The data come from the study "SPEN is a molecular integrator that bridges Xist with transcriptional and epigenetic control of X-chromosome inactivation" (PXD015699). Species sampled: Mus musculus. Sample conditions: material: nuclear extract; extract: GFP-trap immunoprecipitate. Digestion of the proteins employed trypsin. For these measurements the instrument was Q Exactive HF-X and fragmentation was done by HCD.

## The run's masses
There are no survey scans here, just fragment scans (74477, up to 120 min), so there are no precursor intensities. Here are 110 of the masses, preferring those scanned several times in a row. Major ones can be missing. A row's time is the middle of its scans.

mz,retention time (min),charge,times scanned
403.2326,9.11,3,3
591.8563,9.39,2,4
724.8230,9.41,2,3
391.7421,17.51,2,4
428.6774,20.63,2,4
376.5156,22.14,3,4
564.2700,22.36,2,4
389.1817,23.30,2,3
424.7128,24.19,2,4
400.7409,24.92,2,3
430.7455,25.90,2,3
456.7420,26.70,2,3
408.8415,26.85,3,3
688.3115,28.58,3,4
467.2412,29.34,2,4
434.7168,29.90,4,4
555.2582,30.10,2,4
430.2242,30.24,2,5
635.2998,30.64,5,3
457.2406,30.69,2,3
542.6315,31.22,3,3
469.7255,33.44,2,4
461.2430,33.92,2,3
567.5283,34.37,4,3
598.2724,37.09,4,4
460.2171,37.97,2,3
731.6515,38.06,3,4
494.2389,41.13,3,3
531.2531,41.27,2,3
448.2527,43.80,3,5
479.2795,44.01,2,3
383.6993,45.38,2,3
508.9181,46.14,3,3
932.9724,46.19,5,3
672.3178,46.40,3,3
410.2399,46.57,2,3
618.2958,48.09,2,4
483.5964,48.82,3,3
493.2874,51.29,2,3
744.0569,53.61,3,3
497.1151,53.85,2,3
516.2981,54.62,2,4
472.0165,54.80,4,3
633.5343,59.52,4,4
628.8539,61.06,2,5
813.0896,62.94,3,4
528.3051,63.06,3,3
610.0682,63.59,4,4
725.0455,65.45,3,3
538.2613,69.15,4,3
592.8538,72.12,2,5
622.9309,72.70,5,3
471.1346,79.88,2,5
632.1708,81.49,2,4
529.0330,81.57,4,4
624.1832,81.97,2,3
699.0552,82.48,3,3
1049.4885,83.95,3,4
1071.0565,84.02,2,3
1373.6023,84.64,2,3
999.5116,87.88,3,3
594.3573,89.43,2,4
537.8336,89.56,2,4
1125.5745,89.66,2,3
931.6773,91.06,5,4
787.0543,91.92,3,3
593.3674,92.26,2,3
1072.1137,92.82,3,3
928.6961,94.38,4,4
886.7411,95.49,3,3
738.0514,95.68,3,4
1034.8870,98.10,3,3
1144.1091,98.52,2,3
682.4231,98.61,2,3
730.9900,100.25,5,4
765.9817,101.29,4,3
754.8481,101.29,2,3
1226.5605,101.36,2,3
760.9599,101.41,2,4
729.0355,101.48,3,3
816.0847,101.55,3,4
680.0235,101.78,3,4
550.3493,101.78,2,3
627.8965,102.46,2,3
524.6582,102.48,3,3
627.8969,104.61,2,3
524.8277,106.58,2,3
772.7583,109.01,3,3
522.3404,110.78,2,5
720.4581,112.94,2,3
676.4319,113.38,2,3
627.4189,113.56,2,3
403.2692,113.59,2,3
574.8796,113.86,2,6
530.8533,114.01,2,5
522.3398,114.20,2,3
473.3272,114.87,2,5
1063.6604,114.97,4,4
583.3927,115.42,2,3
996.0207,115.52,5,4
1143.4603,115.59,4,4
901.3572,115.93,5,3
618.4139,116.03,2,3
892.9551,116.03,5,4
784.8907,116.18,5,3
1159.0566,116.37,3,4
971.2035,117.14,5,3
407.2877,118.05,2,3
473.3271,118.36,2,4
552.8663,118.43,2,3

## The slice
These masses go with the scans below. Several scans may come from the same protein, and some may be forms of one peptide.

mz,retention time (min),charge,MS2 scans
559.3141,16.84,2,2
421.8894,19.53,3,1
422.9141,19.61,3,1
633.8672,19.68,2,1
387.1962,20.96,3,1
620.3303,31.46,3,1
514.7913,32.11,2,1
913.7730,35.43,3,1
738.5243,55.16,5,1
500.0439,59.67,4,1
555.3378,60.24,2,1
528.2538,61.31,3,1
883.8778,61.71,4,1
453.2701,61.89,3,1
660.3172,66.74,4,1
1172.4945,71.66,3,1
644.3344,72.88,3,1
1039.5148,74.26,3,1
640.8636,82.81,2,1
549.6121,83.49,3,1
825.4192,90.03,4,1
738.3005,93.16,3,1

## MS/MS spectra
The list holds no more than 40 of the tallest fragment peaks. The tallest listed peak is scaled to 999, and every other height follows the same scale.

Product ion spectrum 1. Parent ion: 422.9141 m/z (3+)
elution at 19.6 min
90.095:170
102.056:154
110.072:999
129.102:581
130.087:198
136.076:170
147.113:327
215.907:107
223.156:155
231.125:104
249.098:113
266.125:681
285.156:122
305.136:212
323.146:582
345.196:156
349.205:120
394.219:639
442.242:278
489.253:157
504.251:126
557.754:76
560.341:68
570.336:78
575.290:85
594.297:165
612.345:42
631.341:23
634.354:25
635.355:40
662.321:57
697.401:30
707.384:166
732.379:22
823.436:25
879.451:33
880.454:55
Likeliest peptide: RLGDKHATLQK [90%]
Ion assignments:
110.072: Imm-H
129.102: y1-H2O
147.113: y1
442.242: b4
130.087: y1-NH3
345.196: b6-H2O 2+
349.205: y6 2+
570.336: b5
560.341: y5
697.401: y6

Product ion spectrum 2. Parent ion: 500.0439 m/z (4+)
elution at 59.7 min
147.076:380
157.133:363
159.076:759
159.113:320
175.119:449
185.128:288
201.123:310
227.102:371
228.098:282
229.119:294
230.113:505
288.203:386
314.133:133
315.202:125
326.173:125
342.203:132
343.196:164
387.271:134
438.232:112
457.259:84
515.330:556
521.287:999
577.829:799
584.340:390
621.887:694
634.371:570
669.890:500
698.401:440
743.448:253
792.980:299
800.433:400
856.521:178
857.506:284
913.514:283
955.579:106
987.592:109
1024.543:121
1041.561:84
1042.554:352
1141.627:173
Likeliest peptide: VSPEVKDVRPYIVGAIVR [90%]
Ion assignments:
621.887: y11 2+
515.330: y5
175.119: y1
159.113: a2
792.980: y14 2+
857.506: y15 2+
743.448: y13 2+
343.196: internal VKD
387.271: y3
314.133: internal SPE
326.173: internal PEV
987.592: y9
Likely also present: SSAIVEIFSKYQK (3+, m/z 500.61): y3 438.232, y6 800.433, y7 913.514, y8 1042.554, y9 1141.627

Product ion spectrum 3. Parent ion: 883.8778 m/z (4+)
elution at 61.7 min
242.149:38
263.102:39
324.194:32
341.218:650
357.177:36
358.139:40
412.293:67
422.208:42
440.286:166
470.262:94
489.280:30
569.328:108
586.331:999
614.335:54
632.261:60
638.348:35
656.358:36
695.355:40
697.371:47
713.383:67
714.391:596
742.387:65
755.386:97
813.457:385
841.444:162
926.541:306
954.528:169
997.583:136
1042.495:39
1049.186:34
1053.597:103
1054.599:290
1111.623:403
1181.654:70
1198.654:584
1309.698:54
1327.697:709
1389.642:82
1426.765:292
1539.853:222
Likeliest peptide: QGSGSSQPMEVQEGYGFGSDDPYSSAEPHVSGMK [60%]
Ion assignments:
755.386: y7
1389.642: y13
632.261: b7
422.208: y4
1042.495: y10

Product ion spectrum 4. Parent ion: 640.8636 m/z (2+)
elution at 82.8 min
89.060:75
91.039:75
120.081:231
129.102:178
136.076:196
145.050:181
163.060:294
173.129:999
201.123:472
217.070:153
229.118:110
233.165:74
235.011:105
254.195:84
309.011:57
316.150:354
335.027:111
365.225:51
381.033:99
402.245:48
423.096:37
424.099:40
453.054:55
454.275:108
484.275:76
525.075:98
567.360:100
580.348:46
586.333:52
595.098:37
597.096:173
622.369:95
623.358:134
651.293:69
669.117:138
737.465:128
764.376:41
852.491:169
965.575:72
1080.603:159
Likeliest peptide: SLDLDGIIAEVK(+8) [99%]
Ion assignments:
173.129: a2
201.123: b2
316.150: b3
852.491: y8
1080.603: y10
737.465: y7
229.118: internal LD
454.275: y4
567.360: y5
254.195: y2
965.575: y9
365.225: y3-H2O

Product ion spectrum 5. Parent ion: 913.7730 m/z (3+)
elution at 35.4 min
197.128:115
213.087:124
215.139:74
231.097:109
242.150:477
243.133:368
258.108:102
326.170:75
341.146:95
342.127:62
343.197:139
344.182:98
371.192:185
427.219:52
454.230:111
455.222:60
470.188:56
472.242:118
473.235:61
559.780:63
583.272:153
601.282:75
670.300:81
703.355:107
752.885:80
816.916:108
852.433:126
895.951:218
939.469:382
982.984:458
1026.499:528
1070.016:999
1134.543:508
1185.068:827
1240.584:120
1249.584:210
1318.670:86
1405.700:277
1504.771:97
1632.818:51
Likeliest peptide: GALETESSSSSAQVSTVGQASREQQSK [99%]
Ion assignments:
1070.016: y21 2+
1185.068: y23 2+
1026.499: y20 2+
1134.543: y22 2+
242.150: b3
982.984: y19 2+
939.469: y18 2+
243.133: internal LE
1405.700: y13
895.951: y17 2+
1249.584: y24 2+
371.192: b4
583.272: b6-H2O
343.197: a4
852.433: y16 2+
213.087: internal ET-H2O
1240.584: y24-H2O 2+
472.242: b5
454.230: b5-H2O
231.097: internal ET
816.916: y15 2+
703.355: y13 2+
258.108: internal EQ
344.182: internal LET
1504.771: y14
1318.670: y12
670.300: b7-H2O
752.885: y14 2+
326.170: internal LET-H2O
601.282: b6
215.139: internal LE-CO
559.780: y10 2+
473.235: y4-NH3
1632.818: y15

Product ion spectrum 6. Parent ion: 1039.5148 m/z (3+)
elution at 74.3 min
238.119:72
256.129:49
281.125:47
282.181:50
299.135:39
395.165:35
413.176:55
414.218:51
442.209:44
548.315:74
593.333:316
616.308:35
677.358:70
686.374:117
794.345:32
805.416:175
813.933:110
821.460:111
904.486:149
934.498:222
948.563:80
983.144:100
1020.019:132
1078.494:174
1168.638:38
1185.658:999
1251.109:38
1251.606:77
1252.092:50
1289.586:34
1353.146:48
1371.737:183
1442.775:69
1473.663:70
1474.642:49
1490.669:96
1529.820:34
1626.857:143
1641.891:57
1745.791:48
Likeliest peptide: IGPGSGFSNFNPNSNPSAWPALVQEGTSRK [90%]
Ion assignments:
1185.658: y11
593.333: y11 2+
1371.737: y12
805.416: y7
1078.494: b11
904.486: y8
1626.857: y15
1020.019: y19 2+
686.374: y12 2+
813.933: y15 2+
1490.669: b15
1251.606: y23 2+ 13C
548.315: y5
238.119: internal PSA-H2O
677.358: y6
1442.775: y13
413.176: internal NPNS
282.181: internal PAL
256.129: internal PSA
1745.791: b18
1353.146: y25 2+
281.125: internal PNS-H2O
442.209: internal PSAW
299.135: internal PNS
1168.638: y11-NH3
1251.109: y23 2+
616.308: b7
1529.820: y14
1289.586: b13

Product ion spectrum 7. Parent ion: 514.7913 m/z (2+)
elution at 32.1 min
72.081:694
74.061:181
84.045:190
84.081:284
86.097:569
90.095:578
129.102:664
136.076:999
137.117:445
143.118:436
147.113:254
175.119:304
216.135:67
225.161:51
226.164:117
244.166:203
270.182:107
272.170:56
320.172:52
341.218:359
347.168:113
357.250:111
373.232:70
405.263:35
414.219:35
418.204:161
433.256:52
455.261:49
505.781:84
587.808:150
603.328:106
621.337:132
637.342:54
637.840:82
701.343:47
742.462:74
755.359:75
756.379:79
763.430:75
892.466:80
Likeliest peptide: K(+8)ELNYFAK(+8) [50%]
Ion assignments:
136.076: Imm-Y
86.097: Imm-L/I
137.117: y1-H2O
84.045: Imm-E-H2O
226.164: y2
505.781: p-H2O 2+
892.466: y7
763.430: y6
373.232: y3

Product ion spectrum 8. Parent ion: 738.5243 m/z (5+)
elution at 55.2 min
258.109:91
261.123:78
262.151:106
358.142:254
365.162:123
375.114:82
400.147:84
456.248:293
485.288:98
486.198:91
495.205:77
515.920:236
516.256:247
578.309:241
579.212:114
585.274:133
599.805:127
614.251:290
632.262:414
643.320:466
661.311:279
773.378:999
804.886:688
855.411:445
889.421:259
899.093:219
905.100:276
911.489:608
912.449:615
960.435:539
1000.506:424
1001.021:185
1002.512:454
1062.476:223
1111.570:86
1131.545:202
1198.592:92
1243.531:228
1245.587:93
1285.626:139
Likeliest peptide: QGSGSSQPMEVQEGYGFGSDDPYSSAEPHVSGMKR [90%]
Ion assignments:
773.378: y14 2+
911.489: y8
960.435: y18 2+
643.320: y12 2+
632.262: b7
456.248: y8 2+
614.251: b7-H2O
358.142: internal PME
516.256: y14 3+ 13C
578.309: y5
515.920: y14 3+
1062.476: y20 2+
1285.626: y12
585.274: internal PMEVQ
599.805: y11 2+
1198.592: y11
258.109: internal QE
486.198: b6-H2O
1111.570: y10
400.147: b5-NH3
375.114: internal GSDD
261.123: internal PY

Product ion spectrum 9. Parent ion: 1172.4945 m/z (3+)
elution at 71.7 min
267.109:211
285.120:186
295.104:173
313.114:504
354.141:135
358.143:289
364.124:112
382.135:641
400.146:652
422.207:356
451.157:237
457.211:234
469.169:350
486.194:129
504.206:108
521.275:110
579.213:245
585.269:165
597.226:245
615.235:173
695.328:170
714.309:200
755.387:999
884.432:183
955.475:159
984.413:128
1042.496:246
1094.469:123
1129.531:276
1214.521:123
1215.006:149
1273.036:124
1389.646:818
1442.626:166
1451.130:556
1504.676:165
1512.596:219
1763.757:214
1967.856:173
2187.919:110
Likeliest peptide: (pyro)-QGSGSSQPMEVQEGYGFGSDDPYSSAEPHVSGMK [90%]
Ion assignments:
755.387: y7
1389.646: y13
400.146: b5
382.135: b5-H2O
1451.130: y27 2+
313.114: b4
422.207: y4
469.169: b6-H2O
358.143: internal PME
1129.531: y11
1042.496: y10
597.226: b7-H2O
457.211: internal PMEV
1763.757: y17
714.309: internal PMEVQE
285.120: a4
884.432: y8
295.104: b4-H2O
615.235: b7
1967.856: y19
695.328: y13 2+
1504.676: y14
585.269: internal PMEVQ
955.475: y9
1094.469: y21 2+
521.275: y5
2187.919: y21

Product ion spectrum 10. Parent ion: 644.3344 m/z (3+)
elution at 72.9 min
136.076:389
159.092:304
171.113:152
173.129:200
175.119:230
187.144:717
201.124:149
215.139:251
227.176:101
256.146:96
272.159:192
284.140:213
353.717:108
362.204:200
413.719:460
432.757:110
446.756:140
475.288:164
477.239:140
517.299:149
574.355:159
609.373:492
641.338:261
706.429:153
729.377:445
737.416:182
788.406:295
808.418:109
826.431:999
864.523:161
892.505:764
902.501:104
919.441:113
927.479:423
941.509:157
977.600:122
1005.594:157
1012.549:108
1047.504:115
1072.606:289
Likeliest peptide: QRLNEFMAGFYVITNK [99%]
Ion assignments:
136.076: Imm-Y
788.406: b6
641.338: b5
362.204: y3
737.416: y6
475.288: y4
574.355: y5
941.509: y8
1047.504: b9
919.441: b7
1012.549: y9
Likely also present: IRIPEPWITPPDLQEK (3+, m/z 644.69): y4 517.299, b5 609.373, b6 706.429, y6 729.377, y7 826.431, b7 892.505, y8 927.479, b8 1005.594

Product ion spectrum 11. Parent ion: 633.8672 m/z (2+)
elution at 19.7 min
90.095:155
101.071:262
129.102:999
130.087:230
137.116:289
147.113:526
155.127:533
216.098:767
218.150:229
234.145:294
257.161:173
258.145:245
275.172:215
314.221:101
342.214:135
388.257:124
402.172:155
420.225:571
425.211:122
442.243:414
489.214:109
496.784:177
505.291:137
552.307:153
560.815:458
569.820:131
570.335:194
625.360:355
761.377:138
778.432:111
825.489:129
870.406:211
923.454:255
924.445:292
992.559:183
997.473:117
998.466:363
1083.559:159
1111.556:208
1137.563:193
The same neutral mass as scan 1, at another charge and at about the same time. Shared peaks include scan 1's b4, b5 and y1.
Likeliest peptide: RLGDKHATLQK [99%]
Ion assignments:
129.102: y1-H2O
147.113: y1
560.815: b10 2+
442.243: b4
625.360: p-NH3 2+
101.071: Imm-Q
258.145: y2-NH3
130.087: y1-NH3
275.172: y2
570.335: b5
992.559: b9
496.784: b9 2+
257.161: y2-H2O
552.307: b10-NH3 2+
825.489: y7
388.257: y3
425.211: b4-NH3
778.432: b7

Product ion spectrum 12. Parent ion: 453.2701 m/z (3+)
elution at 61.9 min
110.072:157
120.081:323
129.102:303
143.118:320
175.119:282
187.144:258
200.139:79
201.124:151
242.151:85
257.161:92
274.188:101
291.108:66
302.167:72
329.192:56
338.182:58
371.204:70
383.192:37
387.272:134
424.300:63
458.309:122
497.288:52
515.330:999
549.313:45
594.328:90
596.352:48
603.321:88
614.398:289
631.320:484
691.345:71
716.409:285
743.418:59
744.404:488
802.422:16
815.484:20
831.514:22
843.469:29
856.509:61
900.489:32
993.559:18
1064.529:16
Relative to scan 2, the neutral mass is about 639.36 Da lighter. The peaks in common include scan 2's y1, y3 and y5.
Likeliest peptide: DVRPYIVGAIVR [99%]
Ion assignments:
515.330: y5
744.404: b6
631.320: b5
614.398: y6
716.409: a6
175.119: y1
387.272: y3
458.309: y4
274.188: y2
257.161: y2-NH3
603.321: a5
242.151: internal GAI
371.204: b3
900.489: b8
843.469: b7

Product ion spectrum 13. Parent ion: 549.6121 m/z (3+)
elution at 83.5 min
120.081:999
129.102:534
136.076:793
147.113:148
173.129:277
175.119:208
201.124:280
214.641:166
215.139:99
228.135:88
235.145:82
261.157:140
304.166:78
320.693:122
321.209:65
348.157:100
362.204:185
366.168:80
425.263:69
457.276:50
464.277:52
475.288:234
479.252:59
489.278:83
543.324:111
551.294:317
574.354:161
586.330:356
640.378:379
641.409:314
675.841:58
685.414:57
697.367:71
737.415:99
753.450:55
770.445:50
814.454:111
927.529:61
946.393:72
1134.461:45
Against scan 10, this peptide measures about 284.17 Da lighter. Recurring here: scan 10's y3, y4, y5 and y6.
Likeliest peptide: LNEFMAGFYVITNK [99%]
Ion assignments:
120.081: Imm-F
136.076: Imm-Y
129.102: y1-H2O
475.288: y4
362.204: y3
574.354: y5
147.113: y1
261.157: y2
737.415: y6
228.135: b2
457.276: y4-H2O

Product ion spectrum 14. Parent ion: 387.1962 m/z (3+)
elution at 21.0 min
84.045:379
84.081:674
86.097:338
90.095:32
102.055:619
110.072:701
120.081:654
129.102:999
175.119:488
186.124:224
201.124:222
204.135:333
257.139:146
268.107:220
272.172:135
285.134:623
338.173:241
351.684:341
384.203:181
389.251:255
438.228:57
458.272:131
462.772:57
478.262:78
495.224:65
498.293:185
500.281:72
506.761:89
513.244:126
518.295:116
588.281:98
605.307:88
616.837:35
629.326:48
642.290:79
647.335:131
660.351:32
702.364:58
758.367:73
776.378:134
Likeliest peptide: FHVEEEGKGK [99%]
Ion assignments:
129.102: y1-H2O
110.072: Imm-H
84.081: Imm-K-NH3
120.081: Imm-F
285.134: b2
102.055: Imm-E
84.045: Imm-E-H2O
204.135: y2
389.251: y4
338.173: y9 3+
186.124: y2-H2O
384.203: b3
257.139: a2
776.378: y7
647.335: y6
513.244: b4
518.295: y5
506.761: y9 2+
642.290: b5
758.367: y7-H2O
500.281: y5-H2O
495.224: internal HVEE
438.228: y8 2+
629.326: y6-H2O

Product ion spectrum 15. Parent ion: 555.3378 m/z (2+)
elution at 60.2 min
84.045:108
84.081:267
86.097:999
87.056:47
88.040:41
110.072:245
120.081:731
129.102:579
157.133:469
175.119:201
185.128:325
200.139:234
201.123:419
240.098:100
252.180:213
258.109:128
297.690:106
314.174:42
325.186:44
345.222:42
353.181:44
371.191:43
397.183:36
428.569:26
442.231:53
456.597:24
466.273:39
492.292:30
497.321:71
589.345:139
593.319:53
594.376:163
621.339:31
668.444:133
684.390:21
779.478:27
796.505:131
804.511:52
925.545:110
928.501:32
Likeliest peptide: ALEQLPLAVR [99%]
Ion assignments:
86.097: Imm-L/I
157.133: a2
185.128: b2
175.119: y1
668.444: y6
796.505: y7
925.545: y8
84.045: Imm-E-H2O
442.231: b4
353.181: internal LEQ-H2O
371.191: internal LEQ
314.174: b3
345.222: y3
779.478: y7-NH3

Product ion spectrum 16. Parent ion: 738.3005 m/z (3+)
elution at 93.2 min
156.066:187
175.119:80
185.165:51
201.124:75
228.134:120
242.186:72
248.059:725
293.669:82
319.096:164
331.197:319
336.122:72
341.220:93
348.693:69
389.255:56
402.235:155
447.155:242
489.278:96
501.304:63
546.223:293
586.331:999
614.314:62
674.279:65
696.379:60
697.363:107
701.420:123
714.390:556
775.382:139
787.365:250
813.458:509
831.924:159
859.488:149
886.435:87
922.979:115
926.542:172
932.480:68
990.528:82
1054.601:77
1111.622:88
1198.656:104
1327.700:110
Likeliest peptide: no confident match
Seems to contain ions of: IKFPNFRDSWNSGIISVMSALSVAPSK (4+, m/z 738.64): b2 242.186, y3 331.197, b3 389.255, y4 402.235, y5 501.304, y7 701.420, y9 859.488, y10 990.528

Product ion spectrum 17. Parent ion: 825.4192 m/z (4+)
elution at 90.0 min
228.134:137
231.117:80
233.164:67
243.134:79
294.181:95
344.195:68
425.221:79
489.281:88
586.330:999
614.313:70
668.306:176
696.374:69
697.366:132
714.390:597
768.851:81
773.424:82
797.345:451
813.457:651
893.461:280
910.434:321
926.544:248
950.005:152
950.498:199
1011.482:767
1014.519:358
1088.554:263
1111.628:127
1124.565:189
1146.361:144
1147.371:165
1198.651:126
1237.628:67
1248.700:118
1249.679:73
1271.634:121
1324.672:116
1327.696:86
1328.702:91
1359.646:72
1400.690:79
Likeliest peptide: MVEKEKDALEGEKNIAIEFLTLENEMFK [90%]
Ion assignments:
1011.482: y8
797.345: y6
1014.519: b18 2+
910.434: y7
893.461: b16 2+
1124.565: y9
668.306: y5
950.005: b17 2+
1271.634: y10
294.181: y2
231.117: b2
425.221: y3
1359.646: b12

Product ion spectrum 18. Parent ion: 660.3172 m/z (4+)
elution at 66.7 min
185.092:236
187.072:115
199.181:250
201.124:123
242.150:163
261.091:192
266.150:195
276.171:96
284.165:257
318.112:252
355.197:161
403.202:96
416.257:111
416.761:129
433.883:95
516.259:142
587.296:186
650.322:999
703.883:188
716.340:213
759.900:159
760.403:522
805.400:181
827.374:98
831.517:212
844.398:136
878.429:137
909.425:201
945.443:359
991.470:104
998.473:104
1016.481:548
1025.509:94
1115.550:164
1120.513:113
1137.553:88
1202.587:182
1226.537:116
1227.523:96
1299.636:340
Likeliest peptide: FKQWTSMMEGLPSVATQEATMHK [99%]
Ion assignments:
650.322: y12 2+
1016.481: y9
945.443: y8
1299.636: y12
318.112: internal MEG
185.092: internal PS
716.340: y6
909.425: b7
261.091: internal ME
587.296: y5
1202.587: y11
1115.550: y10
355.197: internal GLPS
516.259: y4
844.398: y7
1226.537: b10
187.072: internal EG
998.473: y9-H2O
827.374: y7-NH3
276.171: b2
433.883: y12 3+

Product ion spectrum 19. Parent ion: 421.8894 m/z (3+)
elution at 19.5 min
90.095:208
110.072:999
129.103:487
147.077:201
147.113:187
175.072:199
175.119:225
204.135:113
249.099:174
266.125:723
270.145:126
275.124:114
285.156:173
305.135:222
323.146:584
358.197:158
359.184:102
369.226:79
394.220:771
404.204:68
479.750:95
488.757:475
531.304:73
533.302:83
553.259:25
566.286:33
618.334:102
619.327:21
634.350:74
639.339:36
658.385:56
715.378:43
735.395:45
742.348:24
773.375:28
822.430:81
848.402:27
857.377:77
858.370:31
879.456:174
Likeliest peptide: SSLPGSTTSNKGK [99%]
Ion assignments:
129.103: y1-H2O
488.757: y10 2+
147.077: a2
175.072: b2
147.113: y1
879.456: y9
270.145: b3-H2O
204.135: y2
479.750: y10-H2O 2+
533.302: y5
822.430: y8
634.350: y6
735.395: y7

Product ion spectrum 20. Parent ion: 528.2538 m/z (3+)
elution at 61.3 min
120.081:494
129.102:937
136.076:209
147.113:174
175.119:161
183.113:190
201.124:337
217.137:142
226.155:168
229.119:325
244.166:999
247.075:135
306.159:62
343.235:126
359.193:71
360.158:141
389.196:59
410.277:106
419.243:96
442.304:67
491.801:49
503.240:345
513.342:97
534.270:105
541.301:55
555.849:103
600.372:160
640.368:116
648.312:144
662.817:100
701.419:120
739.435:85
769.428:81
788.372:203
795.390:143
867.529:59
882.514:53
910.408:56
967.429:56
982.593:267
Likeliest peptide: RTMNLGDFNDIMR [99%]
Ion assignments:
120.081: Imm-F
503.240: b4
788.372: b7
175.119: y1
648.312: y5
534.270: y4
419.243: y3
306.159: y2
389.196: b3
967.429: y8
910.408: y7
Likely also present: LDMIKPALTSAVVPK (3+, m/z 528.31): y1 147.113, b2 229.119, y2 244.166, y3 343.235, b3 360.158, y4 442.304, y5 513.342, y6 600.372, y7 701.419, b7 769.428, b8 882.514, y10 982.593

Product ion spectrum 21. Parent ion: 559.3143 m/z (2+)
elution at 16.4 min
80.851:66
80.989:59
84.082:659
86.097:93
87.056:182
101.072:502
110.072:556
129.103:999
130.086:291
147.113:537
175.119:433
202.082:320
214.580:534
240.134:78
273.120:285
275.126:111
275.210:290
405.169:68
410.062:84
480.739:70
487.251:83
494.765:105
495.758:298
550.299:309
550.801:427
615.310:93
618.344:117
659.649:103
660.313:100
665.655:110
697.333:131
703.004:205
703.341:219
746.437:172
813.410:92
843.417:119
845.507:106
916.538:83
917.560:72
Likeliest peptide: NSAVKDVEKK [99%]
Ion assignments:
129.103: y1-H2O
84.082: Imm-K-NH3
147.113: y1
550.801: p-NH3 2+
202.082: b2
550.299: p-H2O 2+
130.086: y1-NH3
275.210: y2
273.120: b3
87.056: a1
746.437: y6
843.417: b8
618.344: y5
845.507: y7
615.310: b6
916.538: y8

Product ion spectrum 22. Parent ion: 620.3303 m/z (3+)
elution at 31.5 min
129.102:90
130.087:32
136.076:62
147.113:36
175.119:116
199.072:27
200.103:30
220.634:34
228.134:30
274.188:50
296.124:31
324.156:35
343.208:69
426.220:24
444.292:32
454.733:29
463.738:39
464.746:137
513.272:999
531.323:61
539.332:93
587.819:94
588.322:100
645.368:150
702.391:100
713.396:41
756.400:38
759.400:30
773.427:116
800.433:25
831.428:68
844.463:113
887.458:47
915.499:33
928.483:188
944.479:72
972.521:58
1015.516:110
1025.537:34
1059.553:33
Likeliest peptide: RSVPVSSSSGAAQNSGIVR [99%]
Ion assignments:
645.368: y6
773.427: y7
175.119: y1
844.463: y8
1015.516: b11
539.332: b5
944.479: b10
343.208: b3
531.323: y5
972.521: y10
274.188: y2
887.458: b9
713.396: b7
463.738: b10-H2O 2+
756.400: y7-NH3
220.634: b4 2+
915.499: y9
1059.553: y11
444.292: y4
200.103: internal GAA
800.433: b8

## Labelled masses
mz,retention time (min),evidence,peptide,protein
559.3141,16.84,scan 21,NSAVKDVEKK,Smc4
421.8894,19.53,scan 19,SSLPGSTTSNKGK,Tnrc6b
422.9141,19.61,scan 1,RLGDKHATLQK,Trim28
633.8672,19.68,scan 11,RLGDKHATLQK,Trim28
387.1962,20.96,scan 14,FHVEEEGKGK,Pgk1 (or a close relative)
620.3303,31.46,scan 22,RSVPVSSSSGAAQNSGIVR,Nedd1
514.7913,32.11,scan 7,K(+8)ELNYFAK(+8) (uncertain),"Pgk1, if the peptide is right"
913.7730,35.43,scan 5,GALETESSSSSAQVSTVGQASREQQSK,Tnrc6b
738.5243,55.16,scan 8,QGSGSSQPMEVQEGYGFGSDDPYSSAEPHVSGMKR,Trim28
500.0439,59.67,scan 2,VSPEVKDVRPYIVGAIVR,Lrrc47
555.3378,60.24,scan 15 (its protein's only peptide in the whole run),ALEQLPLAVR,Aven (rests on one peptide)
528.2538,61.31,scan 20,RTMNLGDFNDIMR,Tnrc6b
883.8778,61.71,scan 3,QGSGSSQPMEVQEGYGFGSDDPYSSAEPHVSGMK (uncertain),"Trim28, if the peptide is right"
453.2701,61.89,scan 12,DVRPYIVGAIVR,Lrrc47
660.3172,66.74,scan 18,FKQWTSMMEGLPSVATQEATMHK,Tnrc6b
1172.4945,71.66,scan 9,(pyro)-QGSGSSQPMEVQEGYGFGSDDPYSSAEPHVSGMK,Trim28
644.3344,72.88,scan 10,QRLNEFMAGFYVITNK,Smc4
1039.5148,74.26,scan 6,IGPGSGFSNFNPNSNPSAWPALVQEGTSRK,Tnrc6b
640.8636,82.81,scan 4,SLDLDGIIAEVK(+8),-
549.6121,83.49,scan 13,LNEFMAGFYVITNK,Smc4
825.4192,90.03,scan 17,MVEKEKDALEGEKNIAIEFLTLENEMFK,Smc4
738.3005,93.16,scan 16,no label,-

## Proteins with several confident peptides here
- Scans 1, 8, 9 and 11: 3 peptides of Transcription intermediary factor 1-beta (Trim28, Q62318). These scans cover residues 263-273 and 436-470 of its 834 residues. Scan 3 may belong here too.
- Scans 2 and 12: 2 peptides of Leucine-rich repeat-containing protein 47 (Lrrc47, Q505F5). These scans cover residues 324-341 of its 581 residues.
- Scans 5, 6, 18, 19 and 20: 5 peptides of Trinucleotide repeat-containing gene 6B protein (Tnrc6b, Q8BKI2). These scans cover residues 266-278, 330-386, 1130-1142 and 1373-1395 of its 1810 residues.
- Scans 10, 13, 17 and 21: 4 peptides of Structural maintenance of chromosomes protein 4 (Smc4, Q8CG47). These scans cover residues 288-315, 364-373 and 1128-1143 of its 1286 residues.